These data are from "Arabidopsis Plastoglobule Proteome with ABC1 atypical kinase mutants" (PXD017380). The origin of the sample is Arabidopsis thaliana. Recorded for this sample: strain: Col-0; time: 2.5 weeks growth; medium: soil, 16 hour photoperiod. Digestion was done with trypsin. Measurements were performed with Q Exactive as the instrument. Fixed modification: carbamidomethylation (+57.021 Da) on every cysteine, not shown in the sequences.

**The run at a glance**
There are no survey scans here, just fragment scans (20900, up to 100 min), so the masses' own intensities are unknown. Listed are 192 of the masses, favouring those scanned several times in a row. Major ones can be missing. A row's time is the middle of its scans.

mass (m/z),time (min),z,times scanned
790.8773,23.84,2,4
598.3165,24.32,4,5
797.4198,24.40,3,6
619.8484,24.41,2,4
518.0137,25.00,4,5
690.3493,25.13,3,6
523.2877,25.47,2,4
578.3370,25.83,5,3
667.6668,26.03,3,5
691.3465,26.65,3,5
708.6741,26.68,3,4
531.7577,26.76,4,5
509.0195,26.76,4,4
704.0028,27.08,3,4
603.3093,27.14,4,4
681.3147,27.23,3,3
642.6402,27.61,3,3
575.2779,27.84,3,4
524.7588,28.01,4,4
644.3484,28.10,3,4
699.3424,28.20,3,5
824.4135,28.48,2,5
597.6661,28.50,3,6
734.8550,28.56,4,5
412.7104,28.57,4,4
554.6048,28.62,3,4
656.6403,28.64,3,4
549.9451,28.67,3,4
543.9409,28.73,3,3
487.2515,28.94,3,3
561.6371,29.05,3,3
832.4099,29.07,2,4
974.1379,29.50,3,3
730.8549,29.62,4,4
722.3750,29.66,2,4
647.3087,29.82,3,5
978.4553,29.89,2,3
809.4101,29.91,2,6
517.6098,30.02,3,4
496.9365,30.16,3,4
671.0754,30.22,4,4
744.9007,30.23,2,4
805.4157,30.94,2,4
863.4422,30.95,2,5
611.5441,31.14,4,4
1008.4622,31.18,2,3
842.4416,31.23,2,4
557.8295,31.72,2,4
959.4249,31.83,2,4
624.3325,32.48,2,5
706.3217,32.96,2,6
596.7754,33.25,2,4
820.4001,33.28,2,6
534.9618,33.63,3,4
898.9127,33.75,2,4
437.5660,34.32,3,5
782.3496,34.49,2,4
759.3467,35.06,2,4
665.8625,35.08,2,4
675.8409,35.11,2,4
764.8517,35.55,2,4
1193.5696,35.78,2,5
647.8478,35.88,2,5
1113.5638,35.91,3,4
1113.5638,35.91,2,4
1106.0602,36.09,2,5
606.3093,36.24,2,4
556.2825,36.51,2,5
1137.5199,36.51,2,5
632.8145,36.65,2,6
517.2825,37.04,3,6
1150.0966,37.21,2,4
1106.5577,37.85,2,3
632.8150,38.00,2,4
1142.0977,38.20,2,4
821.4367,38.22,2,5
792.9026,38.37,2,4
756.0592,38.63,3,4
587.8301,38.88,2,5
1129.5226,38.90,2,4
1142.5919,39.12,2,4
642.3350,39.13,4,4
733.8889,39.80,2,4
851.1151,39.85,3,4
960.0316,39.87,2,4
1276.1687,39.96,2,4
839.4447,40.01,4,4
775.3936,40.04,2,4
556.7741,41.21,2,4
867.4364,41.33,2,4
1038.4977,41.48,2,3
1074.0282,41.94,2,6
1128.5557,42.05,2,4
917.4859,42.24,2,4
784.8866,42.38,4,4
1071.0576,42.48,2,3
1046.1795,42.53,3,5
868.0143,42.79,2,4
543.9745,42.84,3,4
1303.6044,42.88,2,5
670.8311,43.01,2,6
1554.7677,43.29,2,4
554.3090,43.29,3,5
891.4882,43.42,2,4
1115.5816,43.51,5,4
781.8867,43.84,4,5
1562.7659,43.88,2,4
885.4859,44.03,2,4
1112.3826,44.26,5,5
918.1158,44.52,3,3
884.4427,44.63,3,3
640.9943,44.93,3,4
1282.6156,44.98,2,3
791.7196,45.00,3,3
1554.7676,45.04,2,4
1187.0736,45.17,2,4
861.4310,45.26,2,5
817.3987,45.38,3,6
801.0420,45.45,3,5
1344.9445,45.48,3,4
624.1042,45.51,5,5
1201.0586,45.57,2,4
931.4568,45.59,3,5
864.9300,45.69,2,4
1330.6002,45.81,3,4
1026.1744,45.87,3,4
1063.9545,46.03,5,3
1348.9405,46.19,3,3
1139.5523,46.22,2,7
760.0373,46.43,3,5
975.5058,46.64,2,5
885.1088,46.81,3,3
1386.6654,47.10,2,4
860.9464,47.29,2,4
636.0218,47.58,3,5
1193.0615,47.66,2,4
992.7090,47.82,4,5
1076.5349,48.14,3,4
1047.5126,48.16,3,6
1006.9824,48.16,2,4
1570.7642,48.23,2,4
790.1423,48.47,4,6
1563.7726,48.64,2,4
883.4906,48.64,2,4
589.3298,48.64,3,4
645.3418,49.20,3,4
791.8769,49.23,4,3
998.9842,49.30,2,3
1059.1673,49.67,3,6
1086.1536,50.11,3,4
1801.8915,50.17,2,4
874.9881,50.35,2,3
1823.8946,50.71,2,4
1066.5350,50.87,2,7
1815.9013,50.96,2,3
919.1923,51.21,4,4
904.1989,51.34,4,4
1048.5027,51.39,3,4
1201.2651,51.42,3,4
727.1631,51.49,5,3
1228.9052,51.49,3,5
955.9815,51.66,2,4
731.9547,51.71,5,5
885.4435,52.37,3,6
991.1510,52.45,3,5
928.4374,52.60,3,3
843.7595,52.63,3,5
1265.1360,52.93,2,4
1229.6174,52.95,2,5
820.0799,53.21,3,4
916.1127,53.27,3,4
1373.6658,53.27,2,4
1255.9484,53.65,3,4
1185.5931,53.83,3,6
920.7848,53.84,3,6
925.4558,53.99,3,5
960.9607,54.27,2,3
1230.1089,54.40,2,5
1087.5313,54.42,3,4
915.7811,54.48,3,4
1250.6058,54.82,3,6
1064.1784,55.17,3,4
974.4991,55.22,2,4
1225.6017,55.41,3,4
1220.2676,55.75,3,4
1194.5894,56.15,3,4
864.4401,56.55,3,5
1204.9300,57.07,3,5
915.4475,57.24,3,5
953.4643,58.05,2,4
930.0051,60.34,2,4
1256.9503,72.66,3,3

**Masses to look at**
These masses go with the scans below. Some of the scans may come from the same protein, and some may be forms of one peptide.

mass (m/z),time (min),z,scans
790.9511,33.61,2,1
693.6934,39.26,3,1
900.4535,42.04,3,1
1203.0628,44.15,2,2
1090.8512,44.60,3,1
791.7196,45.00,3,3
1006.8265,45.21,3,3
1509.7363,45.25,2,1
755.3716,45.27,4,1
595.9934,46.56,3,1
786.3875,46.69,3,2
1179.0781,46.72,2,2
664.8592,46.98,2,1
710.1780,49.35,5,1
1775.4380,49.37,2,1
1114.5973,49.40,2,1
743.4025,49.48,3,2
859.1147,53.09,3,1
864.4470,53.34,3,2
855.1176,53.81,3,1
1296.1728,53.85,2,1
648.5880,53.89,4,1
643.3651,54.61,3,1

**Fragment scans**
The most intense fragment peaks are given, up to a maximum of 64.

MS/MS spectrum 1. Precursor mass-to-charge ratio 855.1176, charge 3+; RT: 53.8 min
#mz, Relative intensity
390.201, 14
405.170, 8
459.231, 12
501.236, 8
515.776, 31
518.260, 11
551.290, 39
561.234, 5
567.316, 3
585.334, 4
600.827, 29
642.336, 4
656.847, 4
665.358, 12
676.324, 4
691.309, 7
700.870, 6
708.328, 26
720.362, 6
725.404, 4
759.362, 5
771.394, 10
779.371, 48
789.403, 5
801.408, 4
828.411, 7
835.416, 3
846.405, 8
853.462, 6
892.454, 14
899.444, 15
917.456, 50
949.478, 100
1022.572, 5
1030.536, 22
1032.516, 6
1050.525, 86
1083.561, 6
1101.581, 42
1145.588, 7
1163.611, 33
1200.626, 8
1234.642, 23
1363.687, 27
Annotated peaks: 390.20 = y4, 518.26 = y5, 708.33 = y6, 779.37 = y7, 892.45 = y8, 949.48 = y9, 1050.53 = y10, 1163.61 = y11, 1234.64 = y12, 1363.69 = y13, 676.32 = b6, 789.40 = b7, 917.46 = b9, 1030.54 = b10, 1101.58 = b11, 501.24 = y5-NH3, 691.31 = y6-NH3, 1032.52 = y10-H2O, 1145.59 = y11-H2O, 725.40 = b7-CH4SO, 771.39 = b7-H2O, 828.41 = b8-H2O, 853.46 = b9-CH4SO, 899.44 = b9-H2O, 1083.56 = b11-H2O
Putative peptide: WAM[Oxidation]LGTLGAIAVEALTGIAW[Trp->Kynurenin]QDAGK (confidence 0.70); or W[Oxidation]AMLGTLGAIAVEALTGIAW[Trp->Kynurenin]QDAGK (confidence 0.20)
From: Chlorophyll a-b binding protein CP29.3, chloroplastic (LHCB4.3, Q9S7W1)

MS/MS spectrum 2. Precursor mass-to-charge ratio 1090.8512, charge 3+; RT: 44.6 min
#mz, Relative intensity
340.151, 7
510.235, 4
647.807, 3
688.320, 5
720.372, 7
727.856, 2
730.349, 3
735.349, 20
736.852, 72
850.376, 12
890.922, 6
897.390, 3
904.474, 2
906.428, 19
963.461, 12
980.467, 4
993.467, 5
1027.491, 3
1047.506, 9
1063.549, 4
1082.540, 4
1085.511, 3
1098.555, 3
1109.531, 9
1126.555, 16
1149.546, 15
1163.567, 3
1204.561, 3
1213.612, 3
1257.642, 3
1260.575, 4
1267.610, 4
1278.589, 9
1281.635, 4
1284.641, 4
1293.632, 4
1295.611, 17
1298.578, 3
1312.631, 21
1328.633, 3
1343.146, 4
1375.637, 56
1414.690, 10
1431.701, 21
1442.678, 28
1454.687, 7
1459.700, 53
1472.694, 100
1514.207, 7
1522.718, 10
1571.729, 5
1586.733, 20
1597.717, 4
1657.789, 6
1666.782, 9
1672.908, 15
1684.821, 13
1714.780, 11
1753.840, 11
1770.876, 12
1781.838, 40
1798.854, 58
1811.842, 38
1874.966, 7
Annotated peaks: 735.35 = y7, 850.38 = y8, 963.46 = y9, 1149.55 = y10, 1278.59 = y11, 1375.64 = y12, 688.32 = y12++, 1472.69 = y13, 736.85 = y13++, 1586.73 = y14, 1657.79 = y15, 1714.78 = y16, 1811.84 = y17, 906.43 = y17++, 1343.15 = y24++, 1571.73 = y28++, 1027.49 = b9, 1126.56 = b10, 1312.63 = b11, 1459.70 = b12, 730.35 = b12++, 1684.82 = b15, 1798.85 = b16, 1260.58 = y11-H2O, 1454.69 = y13-H2O, 1109.53 = b10-NH3, 1295.61 = b11-NH3, 647.81 = b11-H2O++, 1442.68 = b12-NH3, 1666.78 = b15-H2O, 1781.84 = b16-NH3, 890.92 = b16-H2O++, 1098.56 = a10, 1284.64 = a11, 1431.70 = a12, 510.24 = internal PPEW
Putative peptide: QVQDDGDRLVWFPGANPPEWLDGSMIGDR (confidence 0.99)
From: Chlorophyll a-b binding protein CP29.3, chloroplastic (LHCB4.3, Q9S7W1)

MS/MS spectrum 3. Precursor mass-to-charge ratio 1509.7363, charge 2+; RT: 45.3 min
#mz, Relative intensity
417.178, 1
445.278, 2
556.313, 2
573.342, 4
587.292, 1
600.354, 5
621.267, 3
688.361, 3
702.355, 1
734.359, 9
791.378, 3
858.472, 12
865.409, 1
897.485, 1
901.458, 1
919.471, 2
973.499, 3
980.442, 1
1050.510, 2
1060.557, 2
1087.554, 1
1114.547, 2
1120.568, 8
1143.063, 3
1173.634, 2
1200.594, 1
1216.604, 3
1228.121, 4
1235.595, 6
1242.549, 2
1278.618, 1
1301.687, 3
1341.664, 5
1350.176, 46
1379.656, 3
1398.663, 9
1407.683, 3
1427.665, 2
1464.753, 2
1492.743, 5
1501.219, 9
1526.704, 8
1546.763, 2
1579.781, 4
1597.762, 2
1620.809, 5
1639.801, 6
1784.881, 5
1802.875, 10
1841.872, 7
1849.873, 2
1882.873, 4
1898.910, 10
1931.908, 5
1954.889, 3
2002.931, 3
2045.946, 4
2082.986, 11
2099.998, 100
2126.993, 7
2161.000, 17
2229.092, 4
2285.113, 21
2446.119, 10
Annotated peaks: 445.28 = y4, 573.34 = y5, 688.36 = y6, 858.47 = y8, 973.50 = y9, 1120.57 = y10, 1235.60 = y11, 1398.66 = y12, 1526.70 = y13, 1639.80 = y14, 1802.88 = y15, 1931.91 = y16, 2002.93 = y17, 2100.00 = y18, 1050.51 = y18++, 1114.55 = y19++, 2285.11 = y20, 1143.06 = y20++, 1228.12 = y22++, 1350.18 = y24++, 1407.68 = y25++, 417.18 = b4, 621.27 = b6, 734.36 = b7, 791.38 = b8, 919.47 = b9, 1087.55 = b11, 1216.60 = b12, 1379.66 = b13, 1492.74 = b14, 1620.81 = b15, 1898.91 = b17, 2045.95 = b18, 2161.00 = b19, 2446.12 = b22, 556.31 = y5-NH3, 1784.88 = y15-H2O, 2082.99 = y18-NH3, 1341.66 = y24-NH3++, 901.46 = b9-H2O, 1427.67 = b26-H2O++, 1464.75 = a14, 1501.22 = precursor-NH3++, 600.35 = internal PFGLGK
Putative peptide: GFDPFGLGKPAEYLQYDFDGLDQNLAK (confidence 0.99)
From: Chlorophyll a-b binding protein CP29.3, chloroplastic (LHCB4.3, Q9S7W1)

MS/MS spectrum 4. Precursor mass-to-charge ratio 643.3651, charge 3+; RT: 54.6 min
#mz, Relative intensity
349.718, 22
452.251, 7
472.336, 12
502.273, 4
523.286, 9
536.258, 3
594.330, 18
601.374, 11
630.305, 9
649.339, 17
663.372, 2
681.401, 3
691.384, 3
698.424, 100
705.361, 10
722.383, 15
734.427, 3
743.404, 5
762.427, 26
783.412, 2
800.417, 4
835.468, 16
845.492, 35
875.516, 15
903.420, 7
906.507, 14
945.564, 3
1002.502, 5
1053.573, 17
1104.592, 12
Annotated peaks: 452.25 = y4, 523.29 = y5, 594.33 = y6, 722.38 = y7, 835.47 = y8, 906.51 = y9, 1053.57 = y10, 502.27 = b5, 649.34 = b6, 762.43 = b7, 875.52 = b8, 705.36 = y7-NH3, 698.42 = b7-CH4SO, 734.43 = a7
Putative peptide: LAM[Oxidation]VAFLIFALQAAFTGK (confidence 0.99)
From: Chlorophyll a-b binding protein CP29.3, chloroplastic (LHCB4.3, Q9S7W1)

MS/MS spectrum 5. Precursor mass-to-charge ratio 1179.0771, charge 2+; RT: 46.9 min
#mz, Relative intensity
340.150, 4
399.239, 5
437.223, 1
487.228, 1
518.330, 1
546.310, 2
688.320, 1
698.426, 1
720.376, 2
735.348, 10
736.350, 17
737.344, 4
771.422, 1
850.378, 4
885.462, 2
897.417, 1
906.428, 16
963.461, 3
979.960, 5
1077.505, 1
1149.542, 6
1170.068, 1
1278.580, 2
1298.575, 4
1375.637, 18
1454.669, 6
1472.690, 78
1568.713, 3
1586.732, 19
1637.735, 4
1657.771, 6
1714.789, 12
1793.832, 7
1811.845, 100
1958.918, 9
Relative to scan 2, the neutral mass is about 913.39 Da lighter. Recurring here: that scan's y12, y12++, y13, y14, y15, y16, y17 and y17++. Moved by the same mass: scan 2's b11 to 399.24 (b3 here), b12 to 546.31 (b4 here), b15 to 771.42 (b7 here), b16 to 885.46 (b8 here).
Annotated peaks: 735.35 = y7, 850.38 = y8, 963.46 = y9, 1149.54 = y10, 1278.58 = y11, 1375.64 = y12, 688.32 = y12++, 1472.69 = y13, 1586.73 = y14, 1657.77 = y15, 1714.79 = y16, 1811.85 = y17, 906.43 = y17++, 1958.92 = y18, 979.96 = y18++, 399.24 = b3, 546.31 = b4, 771.42 = b7, 885.46 = b8, 1454.67 = y13-H2O, 1568.71 = y14-H2O, 1793.83 = y17-H2O, 897.42 = y17-H2O++, 1170.07 = precursor-H2O++
Putative peptide: LVWFPGANPPEWLDGSMIGDR (confidence 0.99)
From: Chlorophyll a-b binding protein CP29.3, chloroplastic (LHCB4.3, Q9S7W1)

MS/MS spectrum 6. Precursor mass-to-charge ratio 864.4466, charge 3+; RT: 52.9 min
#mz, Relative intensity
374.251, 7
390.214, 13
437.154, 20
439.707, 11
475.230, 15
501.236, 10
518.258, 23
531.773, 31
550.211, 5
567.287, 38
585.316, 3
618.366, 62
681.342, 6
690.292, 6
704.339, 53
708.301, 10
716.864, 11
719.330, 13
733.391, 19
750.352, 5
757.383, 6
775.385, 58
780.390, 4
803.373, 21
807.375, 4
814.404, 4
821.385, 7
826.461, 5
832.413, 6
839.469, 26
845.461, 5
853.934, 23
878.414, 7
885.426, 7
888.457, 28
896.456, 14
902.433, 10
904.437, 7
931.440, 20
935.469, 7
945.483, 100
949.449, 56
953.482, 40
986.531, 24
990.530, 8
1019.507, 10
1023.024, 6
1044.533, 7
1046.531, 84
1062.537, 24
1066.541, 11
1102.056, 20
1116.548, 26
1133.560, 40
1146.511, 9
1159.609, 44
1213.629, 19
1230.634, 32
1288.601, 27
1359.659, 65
Annotated peaks: 518.26 = y5, 704.34 = y6, 775.39 = y7, 888.46 = y8, 945.48 = y9, 1046.53 = y10, 1159.61 = y11, 1230.63 = y12, 437.15 = b3, 708.30 = b6, 821.39 = b7, 878.41 = b8, 949.45 = b9, 1062.54 = b10, 1133.56 = b11, 501.24 = y5-NH3, 1213.63 = y12-NH3, 690.29 = b6-H2O, 803.37 = b7-H2O, 931.44 = b9-H2O, 1044.53 = b10-H2O
Putative peptide: W[Dioxidation]AM[Oxidation]LGTLGAIAVEALTGIAWQDAGK (confidence 0.85); or something unlisted (confidence 0.15)
From: Chlorophyll a-b binding protein CP29.3, chloroplastic (LHCB4.3, Q9S7W1)

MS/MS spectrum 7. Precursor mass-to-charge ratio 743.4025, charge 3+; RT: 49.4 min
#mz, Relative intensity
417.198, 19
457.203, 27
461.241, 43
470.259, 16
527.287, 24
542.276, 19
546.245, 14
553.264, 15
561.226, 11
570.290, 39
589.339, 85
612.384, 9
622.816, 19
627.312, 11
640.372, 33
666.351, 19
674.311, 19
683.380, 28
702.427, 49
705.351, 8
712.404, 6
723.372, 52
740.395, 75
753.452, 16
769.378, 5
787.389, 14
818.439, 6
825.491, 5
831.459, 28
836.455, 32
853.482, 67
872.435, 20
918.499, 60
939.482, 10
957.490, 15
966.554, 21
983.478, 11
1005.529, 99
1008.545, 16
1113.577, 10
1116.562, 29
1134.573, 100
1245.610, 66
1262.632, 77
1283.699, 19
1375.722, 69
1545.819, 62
Annotated peaks: 461.24 = y4, 589.34 = y5, 702.43 = y6, 831.46 = y7, 918.50 = y8, 1005.53 = y9, 1134.57 = y10, 1262.63 = y11, 1375.72 = y12, 1545.82 = y14, 457.20 = b5, 570.29 = b6, 683.38 = b7, 740.40 = b8, 853.48 = b9, 966.55 = b10, 1116.56 = y10-H2O, 1245.61 = y11-NH3, 622.82 = y11-H2O++, 553.26 = b6-NH3, 666.35 = b7-NH3, 723.37 = b8-NH3, 836.46 = b9-NH3, 712.40 = a8, 825.49 = a9, 417.20 = internal SSEI
Putative peptide: NVAGDIIGIIQESSEIKPTPF (confidence 0.99)
From: Chlorophyll a-b binding protein CP29.3, chloroplastic (LHCB4.3, Q9S7W1)

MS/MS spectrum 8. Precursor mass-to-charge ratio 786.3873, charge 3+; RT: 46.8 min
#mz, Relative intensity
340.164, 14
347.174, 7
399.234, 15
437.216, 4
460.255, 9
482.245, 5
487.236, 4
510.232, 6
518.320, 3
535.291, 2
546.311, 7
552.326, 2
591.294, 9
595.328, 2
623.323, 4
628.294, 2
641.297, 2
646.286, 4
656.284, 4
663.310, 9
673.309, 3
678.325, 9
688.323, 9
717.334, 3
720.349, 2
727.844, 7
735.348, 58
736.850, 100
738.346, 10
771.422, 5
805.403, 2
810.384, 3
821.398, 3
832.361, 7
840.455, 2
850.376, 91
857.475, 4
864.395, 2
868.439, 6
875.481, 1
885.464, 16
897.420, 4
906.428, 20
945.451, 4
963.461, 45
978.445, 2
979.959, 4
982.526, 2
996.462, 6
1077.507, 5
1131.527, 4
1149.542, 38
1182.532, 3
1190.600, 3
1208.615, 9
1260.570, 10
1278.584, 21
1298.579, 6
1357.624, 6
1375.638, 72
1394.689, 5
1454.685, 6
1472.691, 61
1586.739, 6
The same neutral mass as scan 5, at another charge and at about the same time. Recurring here: that scan's y10, y11, y12, y12++, y13, y14, y17++ and y18++.
Annotated peaks: 460.26 = y4, 591.29 = y5, 678.33 = y6, 735.35 = y7, 850.38 = y8, 963.46 = y9, 1149.54 = y10, 1278.58 = y11, 1375.64 = y12, 688.32 = y12++, 1472.69 = y13, 736.85 = y13++, 1586.74 = y14, 906.43 = y17++, 979.96 = y18++, 546.31 = b4, 771.42 = b7, 885.46 = b8, 982.53 = b9, 1208.62 = b11, 1394.69 = b12, 717.33 = y7-H2O, 832.36 = y8-H2O, 945.45 = y9-H2O, 1131.53 = y10-H2O, 1260.57 = y11-H2O, 1357.62 = y12-H2O, 1454.69 = y13-H2O, 727.84 = y13-H2O++, 897.42 = y17-H2O++, 868.44 = b8-NH3, 1190.60 = b11-H2O, 857.48 = a8, 340.16 = internal PGAN, 437.22 = internal PGANP, 623.32 = internal PPEWL, 641.30 = internal PEWLD, 738.35 = internal PPEWLD
Putative peptide: LVWFPGANPPEWLDGSMIGDR (confidence 0.99)
From: Chlorophyll a-b binding protein CP29.3, chloroplastic (LHCB4.3, Q9S7W1)

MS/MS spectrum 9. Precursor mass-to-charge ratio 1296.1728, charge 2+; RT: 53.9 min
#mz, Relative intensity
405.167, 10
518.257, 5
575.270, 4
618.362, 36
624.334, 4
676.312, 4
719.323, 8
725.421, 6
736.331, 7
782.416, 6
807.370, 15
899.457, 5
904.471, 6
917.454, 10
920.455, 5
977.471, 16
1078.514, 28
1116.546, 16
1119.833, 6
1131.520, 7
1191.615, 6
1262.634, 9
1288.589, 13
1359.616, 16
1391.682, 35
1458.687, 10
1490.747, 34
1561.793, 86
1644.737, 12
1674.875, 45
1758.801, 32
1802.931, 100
Annotated peaks: 518.26 = y5, 736.33 = y6, 807.37 = y7, 920.46 = y8, 977.47 = y9, 1078.51 = y10, 1191.62 = y11, 1262.63 = y12, 1391.68 = y13, 1490.75 = y14, 1561.79 = y15, 1674.88 = y16, 1802.93 = y18, 405.17 = b3, 575.27 = b5, 676.31 = b6, 917.45 = b9, 782.42 = b8-CH4SO, 899.46 = b9-H2O
Putative peptide: WAM[Oxidation]LGTLGAIAVEALTGIAW[Dioxidation]QDAGK (confidence 0.70); or W[Oxidation]AMLGTLGAIAVEALTGIAW[Dioxidation]QDAGK (confidence 0.20)
From: Chlorophyll a-b binding protein CP29.3, chloroplastic (LHCB4.3, Q9S7W1)

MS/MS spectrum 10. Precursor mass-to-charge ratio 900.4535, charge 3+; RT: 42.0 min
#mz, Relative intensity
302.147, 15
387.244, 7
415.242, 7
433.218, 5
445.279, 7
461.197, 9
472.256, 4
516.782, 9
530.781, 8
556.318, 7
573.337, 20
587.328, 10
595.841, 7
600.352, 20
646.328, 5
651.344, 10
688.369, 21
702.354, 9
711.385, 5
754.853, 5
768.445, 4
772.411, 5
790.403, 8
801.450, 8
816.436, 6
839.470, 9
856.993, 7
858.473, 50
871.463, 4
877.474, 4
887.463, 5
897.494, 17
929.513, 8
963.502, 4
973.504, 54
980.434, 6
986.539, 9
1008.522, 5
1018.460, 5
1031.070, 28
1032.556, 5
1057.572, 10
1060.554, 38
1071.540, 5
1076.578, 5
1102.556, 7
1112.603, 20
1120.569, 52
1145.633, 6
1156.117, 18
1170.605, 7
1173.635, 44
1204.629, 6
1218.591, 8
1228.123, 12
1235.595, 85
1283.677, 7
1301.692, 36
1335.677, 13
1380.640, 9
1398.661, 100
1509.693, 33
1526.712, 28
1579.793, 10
Against scan 3, this peptide measures about 319.12 Da lighter. Recurring here: that scan's y6, y8, y9, y10, y11, y12, y13 and y22++. Moved by the same mass: scan 3's b6 to 302.15 (b3 here), b7 to 415.24 (b4 here), b8 to 472.26 (b5 here), b9 to 600.35 (b6 here), b11 to 768.45 (b8 here).
Annotated peaks: 445.28 = y4, 573.34 = y5, 688.37 = y6, 801.45 = y7, 858.47 = y8, 973.50 = y9, 1120.57 = y10, 1235.60 = y11, 1398.66 = y12, 1526.71 = y13, 1228.12 = y22++, 302.15 = b3, 415.24 = b4, 472.26 = b5, 600.35 = b6, 768.45 = b8, 897.49 = b9, 1060.55 = b10, 530.78 = b10++, 1173.64 = b11, 587.33 = b11++, 1301.69 = b12, 651.34 = b12++, 1579.79 = b14, 790.40 = b14++, 556.32 = y5-NH3, 1102.56 = y10-H2O, 1218.59 = y11-NH3, 1380.64 = y12-H2O, 1509.69 = y13-NH3, 754.85 = y13-H2O++, 1283.68 = b12-H2O, 387.24 = a4, 1032.56 = a10, 702.35 = internal PAEYLQ
Putative peptide: PFGLGKPAEYLQYDFDGLDQNLAK (confidence 0.99)
From: Chlorophyll a-b binding protein CP29.3, chloroplastic (LHCB4.3, Q9S7W1)

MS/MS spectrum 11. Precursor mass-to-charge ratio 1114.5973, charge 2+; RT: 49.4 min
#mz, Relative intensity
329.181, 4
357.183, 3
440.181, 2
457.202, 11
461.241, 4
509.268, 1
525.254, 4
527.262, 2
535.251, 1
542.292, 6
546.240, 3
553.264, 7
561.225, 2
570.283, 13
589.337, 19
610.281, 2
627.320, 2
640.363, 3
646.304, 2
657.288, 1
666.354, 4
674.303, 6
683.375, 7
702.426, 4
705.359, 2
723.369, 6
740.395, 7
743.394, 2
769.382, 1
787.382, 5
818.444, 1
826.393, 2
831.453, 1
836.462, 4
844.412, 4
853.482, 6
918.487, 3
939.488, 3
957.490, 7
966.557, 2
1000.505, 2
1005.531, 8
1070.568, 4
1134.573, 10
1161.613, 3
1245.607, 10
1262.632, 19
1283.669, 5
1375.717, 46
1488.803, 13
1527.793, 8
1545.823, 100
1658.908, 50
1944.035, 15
Same neutral mass as scan 7, in a different charge state and at about the same time. The peaks in common include that scan's y4, y5, y6, y9, y10, y11, y12 and y14.
Annotated peaks: 461.24 = y4, 589.34 = y5, 702.43 = y6, 1005.53 = y9, 1134.57 = y10, 1262.63 = y11, 1375.72 = y12, 1488.80 = y13, 1545.82 = y14, 1658.91 = y15, 1944.04 = y18, 457.20 = b5, 683.38 = b7, 740.40 = b8, 853.48 = b9, 966.56 = b10, 1245.61 = y11-NH3, 440.18 = b5-NH3, 553.26 = b6-NH3, 666.35 = b7-NH3, 723.37 = b8-NH3, 836.46 = b9-NH3
Putative peptide: NVAGDIIGIIQESSEIKPTPF (confidence 0.99)
From: Chlorophyll a-b binding protein CP29.3, chloroplastic (LHCB4.3, Q9S7W1)

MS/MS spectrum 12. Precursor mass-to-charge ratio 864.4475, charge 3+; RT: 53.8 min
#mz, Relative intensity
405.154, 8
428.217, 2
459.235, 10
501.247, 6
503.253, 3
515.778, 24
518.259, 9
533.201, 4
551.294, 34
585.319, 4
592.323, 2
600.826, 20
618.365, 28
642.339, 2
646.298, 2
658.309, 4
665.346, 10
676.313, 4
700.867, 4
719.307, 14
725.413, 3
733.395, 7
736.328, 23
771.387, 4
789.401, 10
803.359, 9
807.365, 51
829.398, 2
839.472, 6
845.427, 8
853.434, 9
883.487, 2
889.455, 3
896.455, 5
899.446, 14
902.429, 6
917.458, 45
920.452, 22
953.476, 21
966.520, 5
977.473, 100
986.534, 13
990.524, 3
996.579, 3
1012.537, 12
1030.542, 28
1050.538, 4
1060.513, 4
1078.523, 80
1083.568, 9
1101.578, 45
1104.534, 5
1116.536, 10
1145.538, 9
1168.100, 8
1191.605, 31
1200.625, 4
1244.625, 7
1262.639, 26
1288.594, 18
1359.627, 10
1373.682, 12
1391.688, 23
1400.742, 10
Annotated peaks: 518.26 = y5, 736.33 = y6, 807.37 = y7, 920.45 = y8, 977.47 = y9, 1078.52 = y10, 1191.61 = y11, 1262.64 = y12, 1391.69 = y13, 676.31 = b6, 789.40 = b7, 917.46 = b9, 1030.54 = b10, 1101.58 = b11, 1400.74 = b14, 719.31 = y6-NH3, 902.43 = y8-H2O, 1060.51 = y10-H2O, 1244.63 = y12-H2O, 1373.68 = y13-H2O, 658.31 = b6-H2O, 771.39 = b7-H2O, 899.45 = b9-H2O, 1012.54 = b10-H2O, 1083.57 = b11-H2O, 533.20 = internal AW[Dioxidation]QD
Putative peptide: WAM[Oxidation]LGTLGAIAVEALTGIAW[Dioxidation]QDAGK (confidence 0.70); or W[Oxidation]AMLGTLGAIAVEALTGIAW[Dioxidation]QDAGK (confidence 0.20)
From: Chlorophyll a-b binding protein CP29.3, chloroplastic (LHCB4.3, Q9S7W1)

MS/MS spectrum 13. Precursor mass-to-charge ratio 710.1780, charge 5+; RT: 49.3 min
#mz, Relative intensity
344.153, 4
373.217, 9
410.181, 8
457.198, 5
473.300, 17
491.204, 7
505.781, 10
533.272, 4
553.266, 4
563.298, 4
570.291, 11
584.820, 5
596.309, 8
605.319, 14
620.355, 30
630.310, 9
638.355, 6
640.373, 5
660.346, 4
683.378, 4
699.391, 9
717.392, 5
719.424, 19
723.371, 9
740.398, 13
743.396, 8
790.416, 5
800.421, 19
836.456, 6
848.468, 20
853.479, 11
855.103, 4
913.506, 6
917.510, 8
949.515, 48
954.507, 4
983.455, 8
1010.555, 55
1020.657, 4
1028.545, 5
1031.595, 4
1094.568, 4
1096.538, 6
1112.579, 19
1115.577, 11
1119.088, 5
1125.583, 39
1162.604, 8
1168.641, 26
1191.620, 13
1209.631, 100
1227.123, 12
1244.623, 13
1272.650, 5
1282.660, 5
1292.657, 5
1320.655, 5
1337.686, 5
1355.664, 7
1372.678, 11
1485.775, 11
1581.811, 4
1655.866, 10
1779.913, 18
Compared with scan 7, this peptide measures about 1318.67 Da heavier. Recurring here: scan 7's b6, b7, b8 and b9. Shifted by that mass: scan 7's y4 to 1779.91 (y15 here).
Annotated peaks: 620.36 = y5, 719.42 = y6, 848.47 = y7, 949.52 = y8, 1112.58 = y9, 1209.63 = y10, 605.32 = y10++, 1337.69 = y11, 1581.81 = y13, 1779.91 = y15, 954.51 = y16++, 717.39 = y18+++, 1119.09 = y19++, 1162.60 = y20++, 1227.12 = y21++, 570.29 = b6, 683.38 = b7, 740.40 = b8, 853.48 = b9, 1094.57 = y9-H2O, 1191.62 = y10-H2O, 596.31 = y10-H2O++, 1320.66 = y11-NH3, 660.35 = y11-H2O++, 553.27 = b6-NH3, 723.37 = b8-NH3, 836.46 = b9-NH3
Putative peptide: NVAGDIIGIIQESSEIKPTPFQPYTEVFGIQR (confidence 0.99)
From: Chlorophyll a-b binding protein CP29.3, chloroplastic (LHCB4.3, Q9S7W1)

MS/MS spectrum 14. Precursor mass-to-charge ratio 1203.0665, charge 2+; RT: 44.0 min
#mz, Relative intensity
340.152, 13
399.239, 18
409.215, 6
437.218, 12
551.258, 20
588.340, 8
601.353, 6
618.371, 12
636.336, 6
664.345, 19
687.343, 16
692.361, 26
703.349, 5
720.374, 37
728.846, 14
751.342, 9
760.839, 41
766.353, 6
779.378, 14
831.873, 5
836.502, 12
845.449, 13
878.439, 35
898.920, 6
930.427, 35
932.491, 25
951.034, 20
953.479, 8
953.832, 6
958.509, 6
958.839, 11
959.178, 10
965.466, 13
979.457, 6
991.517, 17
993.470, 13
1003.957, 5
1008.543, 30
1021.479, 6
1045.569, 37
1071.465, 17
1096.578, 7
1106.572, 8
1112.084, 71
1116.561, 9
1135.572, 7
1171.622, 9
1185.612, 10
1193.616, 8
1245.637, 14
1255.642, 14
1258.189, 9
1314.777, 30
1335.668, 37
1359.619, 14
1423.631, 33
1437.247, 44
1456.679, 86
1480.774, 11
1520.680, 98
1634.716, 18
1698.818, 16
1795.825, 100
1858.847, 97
Annotated peaks: 751.34 = y7, 979.46 = y9, 1423.63 = y12, 1520.68 = y13, 760.84 = y13++, 1634.72 = y14, 930.43 = y17++, 1003.96 = y18++, 399.24 = b3, 687.34 = y7-CH4SO, 1359.62 = y12-CH4SO, 1456.68 = y13-CH4SO, 728.85 = y13-CH4SO++, 1795.83 = y17-CH4SO
Putative peptide: LVWFPGANPPEW[Dioxidation]LDGSM[Oxidation]IGDR (confidence 0.40); or something unlisted (confidence 0.60)
From: Chlorophyll a-b binding protein CP29.3, chloroplastic (LHCB4.3, Q9S7W1), if the peptide is right

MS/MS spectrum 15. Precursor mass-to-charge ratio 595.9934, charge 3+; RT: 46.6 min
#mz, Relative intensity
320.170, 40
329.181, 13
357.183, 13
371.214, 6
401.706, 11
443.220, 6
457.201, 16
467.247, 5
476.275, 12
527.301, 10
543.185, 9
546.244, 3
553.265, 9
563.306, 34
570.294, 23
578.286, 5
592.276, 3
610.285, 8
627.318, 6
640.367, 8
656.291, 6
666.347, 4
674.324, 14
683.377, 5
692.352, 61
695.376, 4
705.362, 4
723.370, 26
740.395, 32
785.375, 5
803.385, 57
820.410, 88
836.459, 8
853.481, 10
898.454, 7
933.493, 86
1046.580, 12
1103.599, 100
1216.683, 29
Relative to scan 11, this peptide measures about 442.22 Da lighter. The peaks in common include that scan's b5, b7, b8 and b9. Shifted by that mass: scan 11's y9 to 563.31 (y5 here), y10 to 692.35 (y6 here), y11 to 820.41 (y7 here), y12 to 933.49 (y8 here), y13 to 1046.58 (y9 here).
Annotated peaks: 476.28 = y4, 563.31 = y5, 692.35 = y6, 820.41 = y7, 933.49 = y8, 467.25 = y8++, 1046.58 = y9, 1103.60 = y10, 1216.68 = y11, 836.46 = y16++, 457.20 = b5, 570.29 = b6, 683.38 = b7, 740.40 = b8, 853.48 = b9, 803.39 = y7-NH3, 401.71 = y7-H2O++, 553.27 = b6-NH3, 666.35 = b7-NH3, 723.37 = b8-NH3
Putative peptide: NVAGDIIGIIQESSEIK (confidence 0.99)
From: Chlorophyll a-b binding protein CP29.3, chloroplastic (LHCB4.3, Q9S7W1)

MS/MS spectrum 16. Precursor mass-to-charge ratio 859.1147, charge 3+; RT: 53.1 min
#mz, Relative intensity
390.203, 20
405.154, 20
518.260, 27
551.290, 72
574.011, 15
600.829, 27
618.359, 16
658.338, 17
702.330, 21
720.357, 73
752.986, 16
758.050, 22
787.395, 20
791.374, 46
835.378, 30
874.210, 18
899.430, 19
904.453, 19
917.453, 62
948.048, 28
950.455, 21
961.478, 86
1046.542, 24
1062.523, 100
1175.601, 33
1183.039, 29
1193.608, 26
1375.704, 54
Annotated peaks: 390.20 = y4, 518.26 = y5, 791.37 = y7, 904.45 = y8, 961.48 = y9, 1062.52 = y10, 1175.60 = y11, 1375.70 = y13, 405.15 = b3, 917.45 = b9, 702.33 = y6-H2O, 899.43 = b9-H2O
Putative peptide: WAM[Oxidation]LGTLGAIAVEALTGIAW[Oxidation]QDAGK (confidence 0.30); or W[Oxidation]AMLGTLGAIAVEALTGIAW[Oxidation]QDAGK (confidence 0.10); or something unlisted (confidence 0.60)
From: Chlorophyll a-b binding protein CP29.3, chloroplastic (LHCB4.3, Q9S7W1), if the peptide is right

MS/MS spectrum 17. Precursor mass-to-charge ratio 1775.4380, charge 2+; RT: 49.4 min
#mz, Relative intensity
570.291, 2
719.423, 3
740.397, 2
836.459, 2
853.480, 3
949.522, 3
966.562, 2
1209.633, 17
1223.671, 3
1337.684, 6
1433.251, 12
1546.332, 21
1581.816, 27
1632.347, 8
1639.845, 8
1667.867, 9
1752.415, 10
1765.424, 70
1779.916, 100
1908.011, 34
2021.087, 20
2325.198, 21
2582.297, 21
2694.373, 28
Annotated peaks: 719.42 = y6, 949.52 = y8, 1209.63 = y10, 1337.68 = y11, 1581.82 = y13, 1779.92 = y15, 1908.01 = y16, 2021.09 = y17, 2694.37 = y23, 570.29 = b6, 740.40 = b8, 853.48 = b9, 966.56 = b10, 1223.67 = b12, 1639.85 = b16, 836.46 = b9-NH3, 1765.42 = precursor-NH3++
Putative peptide: NVAGDIIGIIQESSEIKPTPFQPYTEVFGIQR selected as M+3 (confidence 0.55); or NVAGDIIGIIQ[Deamidated]ESSEIKPTPFQPYTEVFGIQR selected as M+2 (confidence 0.35)
From: Chlorophyll a-b binding protein CP29.3, chloroplastic (LHCB4.3, Q9S7W1)

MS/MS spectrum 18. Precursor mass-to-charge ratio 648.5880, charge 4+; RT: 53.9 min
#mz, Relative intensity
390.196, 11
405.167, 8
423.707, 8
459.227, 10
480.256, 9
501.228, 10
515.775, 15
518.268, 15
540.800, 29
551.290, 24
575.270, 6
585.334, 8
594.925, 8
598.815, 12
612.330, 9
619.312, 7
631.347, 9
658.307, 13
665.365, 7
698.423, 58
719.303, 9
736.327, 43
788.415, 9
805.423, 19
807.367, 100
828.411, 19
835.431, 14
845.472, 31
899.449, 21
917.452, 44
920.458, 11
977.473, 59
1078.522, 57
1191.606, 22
Annotated peaks: 390.20 = y4, 736.33 = y6, 807.37 = y7, 920.46 = y8, 977.47 = y9, 1078.52 = y10, 1191.61 = y11, 405.17 = b3, 575.27 = b5, 917.45 = b9, 501.23 = y5-NH3, 719.30 = y6-NH3, 658.31 = b6-H2O, 828.41 = b8-H2O, 899.45 = b9-H2O
Putative peptide: WAM[Oxidation]LGTLGAIAVEALTGIAW[Dioxidation]QDAGK (confidence 0.30); or W[Oxidation]AMLGTLGAIAVEALTGIAW[Dioxidation]QDAGK (confidence 0.10); or something unlisted (confidence 0.60)
From: Chlorophyll a-b binding protein CP29.3, chloroplastic (LHCB4.3, Q9S7W1), if the peptide is right

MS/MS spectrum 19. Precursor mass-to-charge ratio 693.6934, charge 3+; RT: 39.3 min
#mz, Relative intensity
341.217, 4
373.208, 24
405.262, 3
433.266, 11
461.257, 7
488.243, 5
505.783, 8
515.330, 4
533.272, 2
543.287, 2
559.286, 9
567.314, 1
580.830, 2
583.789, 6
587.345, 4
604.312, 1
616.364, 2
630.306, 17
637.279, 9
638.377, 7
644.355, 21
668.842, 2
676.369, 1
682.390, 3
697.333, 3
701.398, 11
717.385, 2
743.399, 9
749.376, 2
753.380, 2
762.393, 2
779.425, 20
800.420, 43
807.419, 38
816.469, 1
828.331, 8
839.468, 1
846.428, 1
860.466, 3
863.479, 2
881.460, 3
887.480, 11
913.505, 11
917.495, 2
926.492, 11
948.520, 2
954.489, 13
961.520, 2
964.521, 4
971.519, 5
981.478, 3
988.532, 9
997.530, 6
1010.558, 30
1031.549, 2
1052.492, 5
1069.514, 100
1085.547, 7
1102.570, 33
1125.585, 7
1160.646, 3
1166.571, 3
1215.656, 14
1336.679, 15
Annotated peaks: 373.21 = y3, 488.24 = y4, 743.40 = y7, 800.42 = y8, 913.51 = y9, 1010.56 = y10, 505.78 = y10++, 1125.59 = y11, 644.36 = b6, 807.42 = b7, 954.49 = b8, 1069.51 = b9, 1166.57 = b10, 583.79 = b10++, 1336.68 = b12, 668.84 = b12++, 1052.49 = b9-NH3, 405.26 = a3, 616.36 = a6, 779.43 = a7, 926.49 = a8
Putative peptide: RIYPGGYFDPLGLAADPEK (confidence 0.99)
From: Chlorophyll a-b binding protein CP29.3, chloroplastic (LHCB4.3, Q9S7W1)

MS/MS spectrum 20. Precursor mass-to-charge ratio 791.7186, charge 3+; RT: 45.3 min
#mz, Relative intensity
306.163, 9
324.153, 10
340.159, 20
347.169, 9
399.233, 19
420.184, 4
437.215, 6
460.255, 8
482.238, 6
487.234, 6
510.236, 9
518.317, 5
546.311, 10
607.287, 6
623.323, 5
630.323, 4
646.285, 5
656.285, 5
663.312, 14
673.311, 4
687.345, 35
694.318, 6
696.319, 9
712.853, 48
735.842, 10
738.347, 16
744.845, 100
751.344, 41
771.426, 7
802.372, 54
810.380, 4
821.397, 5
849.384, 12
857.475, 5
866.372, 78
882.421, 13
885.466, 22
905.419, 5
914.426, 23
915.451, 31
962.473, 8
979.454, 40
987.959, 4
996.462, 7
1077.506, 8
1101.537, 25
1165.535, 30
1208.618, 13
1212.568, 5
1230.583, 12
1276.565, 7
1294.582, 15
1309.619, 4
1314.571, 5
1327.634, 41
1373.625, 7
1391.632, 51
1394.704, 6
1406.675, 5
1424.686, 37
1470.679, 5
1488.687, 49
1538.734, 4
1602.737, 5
Compared with scan 8, the neutral mass is about 15.99 Da heavier. Shared peaks include that scan's b4, b7, b8, b11, b12 and y4. Moved by the same mass: scan 8's y5 to 607.29, y6 to 694.32, y7 to 751.34, y8 to 866.37, y9 to 979.45.
Annotated peaks: 347.17 = y3, 460.26 = y4, 607.29 = y5, 694.32 = y6, 751.34 = y7, 866.37 = y8, 979.45 = y9, 1165.54 = y10, 1294.58 = y11, 1391.63 = y12, 696.32 = y12++, 1488.69 = y13, 744.85 = y13++, 1602.74 = y14, 914.43 = y17++, 987.96 = y18++, 546.31 = b4, 771.43 = b7, 885.47 = b8, 1208.62 = b11, 1394.70 = b12, 630.32 = y6-CH4SO, 687.35 = y7-CH4SO, 802.37 = y8-CH4SO, 1101.54 = y10-CH4SO, 1230.58 = y11-CH4SO, 1276.57 = y11-H2O, 1327.63 = y12-CH4SO, 1373.63 = y12-H2O, 1424.69 = y13-CH4SO, 1470.68 = y13-H2O, 712.85 = y13-CH4SO++, 735.84 = y13-H2O++, 1538.73 = y14-CH4SO, 882.42 = y17-CH4SO++, 905.42 = y17-H2O++, 518.32 = a4, 857.48 = a8, 437.22 = internal PGANP, 510.24 = internal PPEW, 623.32 = internal PPEWL, 738.35 = internal PPEWLD
Putative peptide: LVWFPGANPPEWLDGSM[Oxidation]IGDR (confidence 0.99)
From: Chlorophyll a-b binding protein CP29.3, chloroplastic (LHCB4.3, Q9S7W1)

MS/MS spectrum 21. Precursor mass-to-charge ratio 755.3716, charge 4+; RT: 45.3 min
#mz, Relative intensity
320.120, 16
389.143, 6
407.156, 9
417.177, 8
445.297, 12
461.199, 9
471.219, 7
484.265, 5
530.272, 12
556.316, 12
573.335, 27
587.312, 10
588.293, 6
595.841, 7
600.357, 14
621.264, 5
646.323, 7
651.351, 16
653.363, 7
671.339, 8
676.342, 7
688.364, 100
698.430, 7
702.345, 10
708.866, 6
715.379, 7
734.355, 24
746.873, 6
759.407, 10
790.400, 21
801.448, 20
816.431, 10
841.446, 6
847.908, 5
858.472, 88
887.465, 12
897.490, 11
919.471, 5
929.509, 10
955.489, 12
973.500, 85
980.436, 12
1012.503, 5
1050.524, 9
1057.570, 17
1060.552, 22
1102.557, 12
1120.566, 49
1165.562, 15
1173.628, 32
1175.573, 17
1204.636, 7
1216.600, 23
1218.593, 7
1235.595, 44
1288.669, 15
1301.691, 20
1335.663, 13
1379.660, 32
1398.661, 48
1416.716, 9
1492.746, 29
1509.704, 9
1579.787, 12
Same neutral mass as scan 3, at another charge and at about the same time. The peaks in common include scan 3's b14, y5, y6, y8, y9, y10, y11 and y12.
Annotated peaks: 573.34 = y5, 688.36 = y6, 801.45 = y7, 858.47 = y8, 973.50 = y9, 1120.57 = y10, 1235.60 = y11, 1398.66 = y12, 320.12 = b3, 417.18 = b4, 621.26 = b6, 734.36 = b7, 919.47 = b9, 1216.60 = b12, 1379.66 = b13, 1492.75 = b14, 746.87 = b14++, 556.32 = y5-NH3, 671.34 = y6-NH3, 841.45 = y8-NH3, 955.49 = y9-H2O, 1102.56 = y10-H2O, 1509.70 = y13-NH3, 407.16 = internal QYD, 471.22 = internal LDQN, 702.35 = internal PAEYLQ
Putative peptide: GFDPFGLGKPAEYLQYDFDGLDQNLAK (confidence 0.99)
From: Chlorophyll a-b binding protein CP29.3, chloroplastic (LHCB4.3, Q9S7W1)

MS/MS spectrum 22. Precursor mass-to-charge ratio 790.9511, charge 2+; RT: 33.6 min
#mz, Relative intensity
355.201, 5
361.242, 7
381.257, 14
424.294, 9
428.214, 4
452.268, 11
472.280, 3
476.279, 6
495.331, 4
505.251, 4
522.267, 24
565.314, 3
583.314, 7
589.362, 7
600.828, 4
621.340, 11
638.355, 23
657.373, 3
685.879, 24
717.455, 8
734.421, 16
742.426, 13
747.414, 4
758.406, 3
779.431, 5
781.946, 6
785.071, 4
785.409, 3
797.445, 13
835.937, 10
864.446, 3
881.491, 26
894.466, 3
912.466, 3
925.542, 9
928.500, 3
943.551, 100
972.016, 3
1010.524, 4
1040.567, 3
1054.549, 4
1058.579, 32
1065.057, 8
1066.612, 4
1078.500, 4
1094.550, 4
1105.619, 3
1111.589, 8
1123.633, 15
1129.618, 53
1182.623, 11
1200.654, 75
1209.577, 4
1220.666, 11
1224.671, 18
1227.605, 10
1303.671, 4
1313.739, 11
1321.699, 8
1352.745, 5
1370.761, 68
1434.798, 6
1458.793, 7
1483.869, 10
Annotated peaks: 361.24 = y3, 476.28 = y4, 589.36 = y5, 717.46 = y6, 943.55 = y8, 472.28 = y8++, 1058.58 = y9, 1129.62 = y10, 565.31 = y10++, 1200.65 = y11, 600.83 = y11++, 1313.74 = y12, 657.37 = y12++, 1370.76 = y13, 685.88 = y13++, 1483.87 = y14, 742.43 = y14++, 381.26 = b4, 638.36 = b7, 864.45 = b9, 1105.62 = b11, 1220.67 = b12, 1321.70 = b13, 1434.80 = b14, 925.54 = y8-H2O, 1040.57 = y9-H2O, 1111.59 = y10-H2O, 1182.62 = y11-H2O, 1352.75 = y13-H2O, 1303.67 = b13-H2O, 781.95 = precursor-H2O++, 355.20 = internal PEK, 583.31 = internal PEKLD
Putative peptide: PLGLAADPEKLDTLK (confidence 0.99)
From: Chlorophyll a-b binding protein CP29.3, chloroplastic (LHCB4.3, Q9S7W1)

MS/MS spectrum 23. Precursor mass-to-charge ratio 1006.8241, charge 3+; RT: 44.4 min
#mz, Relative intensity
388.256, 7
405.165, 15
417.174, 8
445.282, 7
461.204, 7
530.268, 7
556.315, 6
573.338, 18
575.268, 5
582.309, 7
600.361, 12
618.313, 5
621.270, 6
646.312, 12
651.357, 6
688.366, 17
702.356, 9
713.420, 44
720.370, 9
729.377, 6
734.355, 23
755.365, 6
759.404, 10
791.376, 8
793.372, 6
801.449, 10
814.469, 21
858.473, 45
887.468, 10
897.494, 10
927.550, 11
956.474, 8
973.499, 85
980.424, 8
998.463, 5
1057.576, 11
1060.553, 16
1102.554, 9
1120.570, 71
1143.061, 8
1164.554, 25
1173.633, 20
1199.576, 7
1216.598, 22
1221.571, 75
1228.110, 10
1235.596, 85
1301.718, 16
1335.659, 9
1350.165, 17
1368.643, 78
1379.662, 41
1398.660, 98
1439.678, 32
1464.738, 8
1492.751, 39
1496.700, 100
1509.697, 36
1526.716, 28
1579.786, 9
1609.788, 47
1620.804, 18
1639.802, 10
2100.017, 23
The same neutral mass as scan 21, at another charge. The peaks in common include that scan's y5, y6, y7, y8, y9, y10, y11 and y12.
Annotated peaks: 445.28 = y4, 573.34 = y5, 688.37 = y6, 801.45 = y7, 858.47 = y8, 973.50 = y9, 1120.57 = y10, 1235.60 = y11, 1398.66 = y12, 1526.72 = y13, 1639.80 = y14, 2100.02 = y18, 1143.06 = y20++, 1228.11 = y22++, 1350.17 = y24++, 417.17 = b4, 621.27 = b6, 734.36 = b7, 791.38 = b8, 1216.60 = b12, 1379.66 = b13, 1492.75 = b14, 1620.80 = b15, 556.32 = y5-NH3, 956.47 = y9-NH3, 1102.55 = y10-H2O, 1509.70 = y13-NH3, 461.20 = internal PAEY
Putative peptide: GFDPFGLGKPAEYLQYDFDGLDQNLAK (confidence 0.99)
From: Chlorophyll a-b binding protein CP29.3, chloroplastic (LHCB4.3, Q9S7W1)

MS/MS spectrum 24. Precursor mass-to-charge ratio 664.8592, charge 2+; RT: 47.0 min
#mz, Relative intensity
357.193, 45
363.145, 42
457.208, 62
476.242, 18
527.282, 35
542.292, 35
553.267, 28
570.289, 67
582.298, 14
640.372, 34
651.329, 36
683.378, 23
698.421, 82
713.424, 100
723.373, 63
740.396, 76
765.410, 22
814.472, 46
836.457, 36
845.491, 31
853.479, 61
Relative to scan 15, this peptide measures about 457.25 Da lighter. Recurring here: that scan's b5, b6, b7, b8 and b9. Moved by the same mass: that scan's y7 to 363.15 (y3 here), y8 to 476.24 (y4 here).
Annotated peaks: 363.15 = y3, 476.24 = y4, 457.21 = b5, 570.29 = b6, 683.38 = b7, 740.40 = b8, 853.48 = b9, 553.27 = b6-NH3, 723.37 = b8-NH3, 836.46 = b9-NH3, 542.29 = a6
Putative peptide: NVAGDIIGIIQES (confidence 0.99)
From: Chlorophyll a-b binding protein CP29.3, chloroplastic (LHCB4.3, Q9S7W1)

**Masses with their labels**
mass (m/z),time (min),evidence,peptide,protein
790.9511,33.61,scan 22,PLGLAADPEKLDTLK,LHCB4.3
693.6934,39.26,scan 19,RIYPGGYFDPLGLAADPEK,LHCB4.3
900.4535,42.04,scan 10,PFGLGKPAEYLQYDFDGLDQNLAK,LHCB4.3
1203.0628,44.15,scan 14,LVWFPGANPPEW[Dioxidation]LDGSM[Oxidation]IGDR (only a guess),"LHCB4.3, if the peptide is right"
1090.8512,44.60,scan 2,QVQDDGDRLVWFPGANPPEWLDGSMIGDR,LHCB4.3
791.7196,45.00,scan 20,LVWFPGANPPEWLDGSM[Oxidation]IGDR,LHCB4.3
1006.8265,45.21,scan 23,GFDPFGLGKPAEYLQYDFDGLDQNLAK,LHCB4.3
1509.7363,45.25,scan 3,GFDPFGLGKPAEYLQYDFDGLDQNLAK,LHCB4.3
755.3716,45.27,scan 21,GFDPFGLGKPAEYLQYDFDGLDQNLAK,LHCB4.3
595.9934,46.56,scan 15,NVAGDIIGIIQESSEIK,LHCB4.3
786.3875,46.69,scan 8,LVWFPGANPPEWLDGSMIGDR,LHCB4.3
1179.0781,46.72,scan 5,LVWFPGANPPEWLDGSMIGDR,LHCB4.3
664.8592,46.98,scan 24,NVAGDIIGIIQES,LHCB4.3
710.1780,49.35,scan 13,NVAGDIIGIIQESSEIKPTPFQPYTEVFGIQR,LHCB4.3
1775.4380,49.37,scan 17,NVAGDIIGIIQESSEIKPTPFQPYTEVFGIQR selected as M+3 (uncertain),LHCB4.3
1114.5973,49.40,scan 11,NVAGDIIGIIQESSEIKPTPF,LHCB4.3
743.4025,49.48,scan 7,NVAGDIIGIIQESSEIKPTPF,LHCB4.3
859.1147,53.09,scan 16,WAM[Oxidation]LGTLGAIAVEALTGIAW[Oxidation]QDAGK (only a guess),"LHCB4.3, if the peptide is right"
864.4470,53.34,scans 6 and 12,W[Dioxidation]AM[Oxidation]LGTLGAIAVEALTGIAWQDAGK,LHCB4.3
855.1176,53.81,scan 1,WAM[Oxidation]LGTLGAIAVEALTGIAW[Trp->Kynurenin]QDAGK (site uncertain),LHCB4.3
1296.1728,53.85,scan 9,WAM[Oxidation]LGTLGAIAVEALTGIAW[Dioxidation]QDAGK (site uncertain),LHCB4.3
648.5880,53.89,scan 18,WAM[Oxidation]LGTLGAIAVEALTGIAW[Dioxidation]QDAGK (only a guess),"LHCB4.3, if the peptide is right"
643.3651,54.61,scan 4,LAM[Oxidation]VAFLIFALQAAFTGK,LHCB4.3

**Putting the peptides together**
- Scans 1, 2, 3, 4, 5, 6, 7, 8, 9, 10, 11, 12, 13, 15, 17, 19, 20, 21, 22, 23 and 24: 12 peptides of Chlorophyll a-b binding protein CP29.3, chloroplastic (LHCB4.3, Q9S7W1). These scans cover residues 49-136, 147-171, 216-239 and 248-265 of its 276 residues. Scans 14, 16 and 18 may belong here too.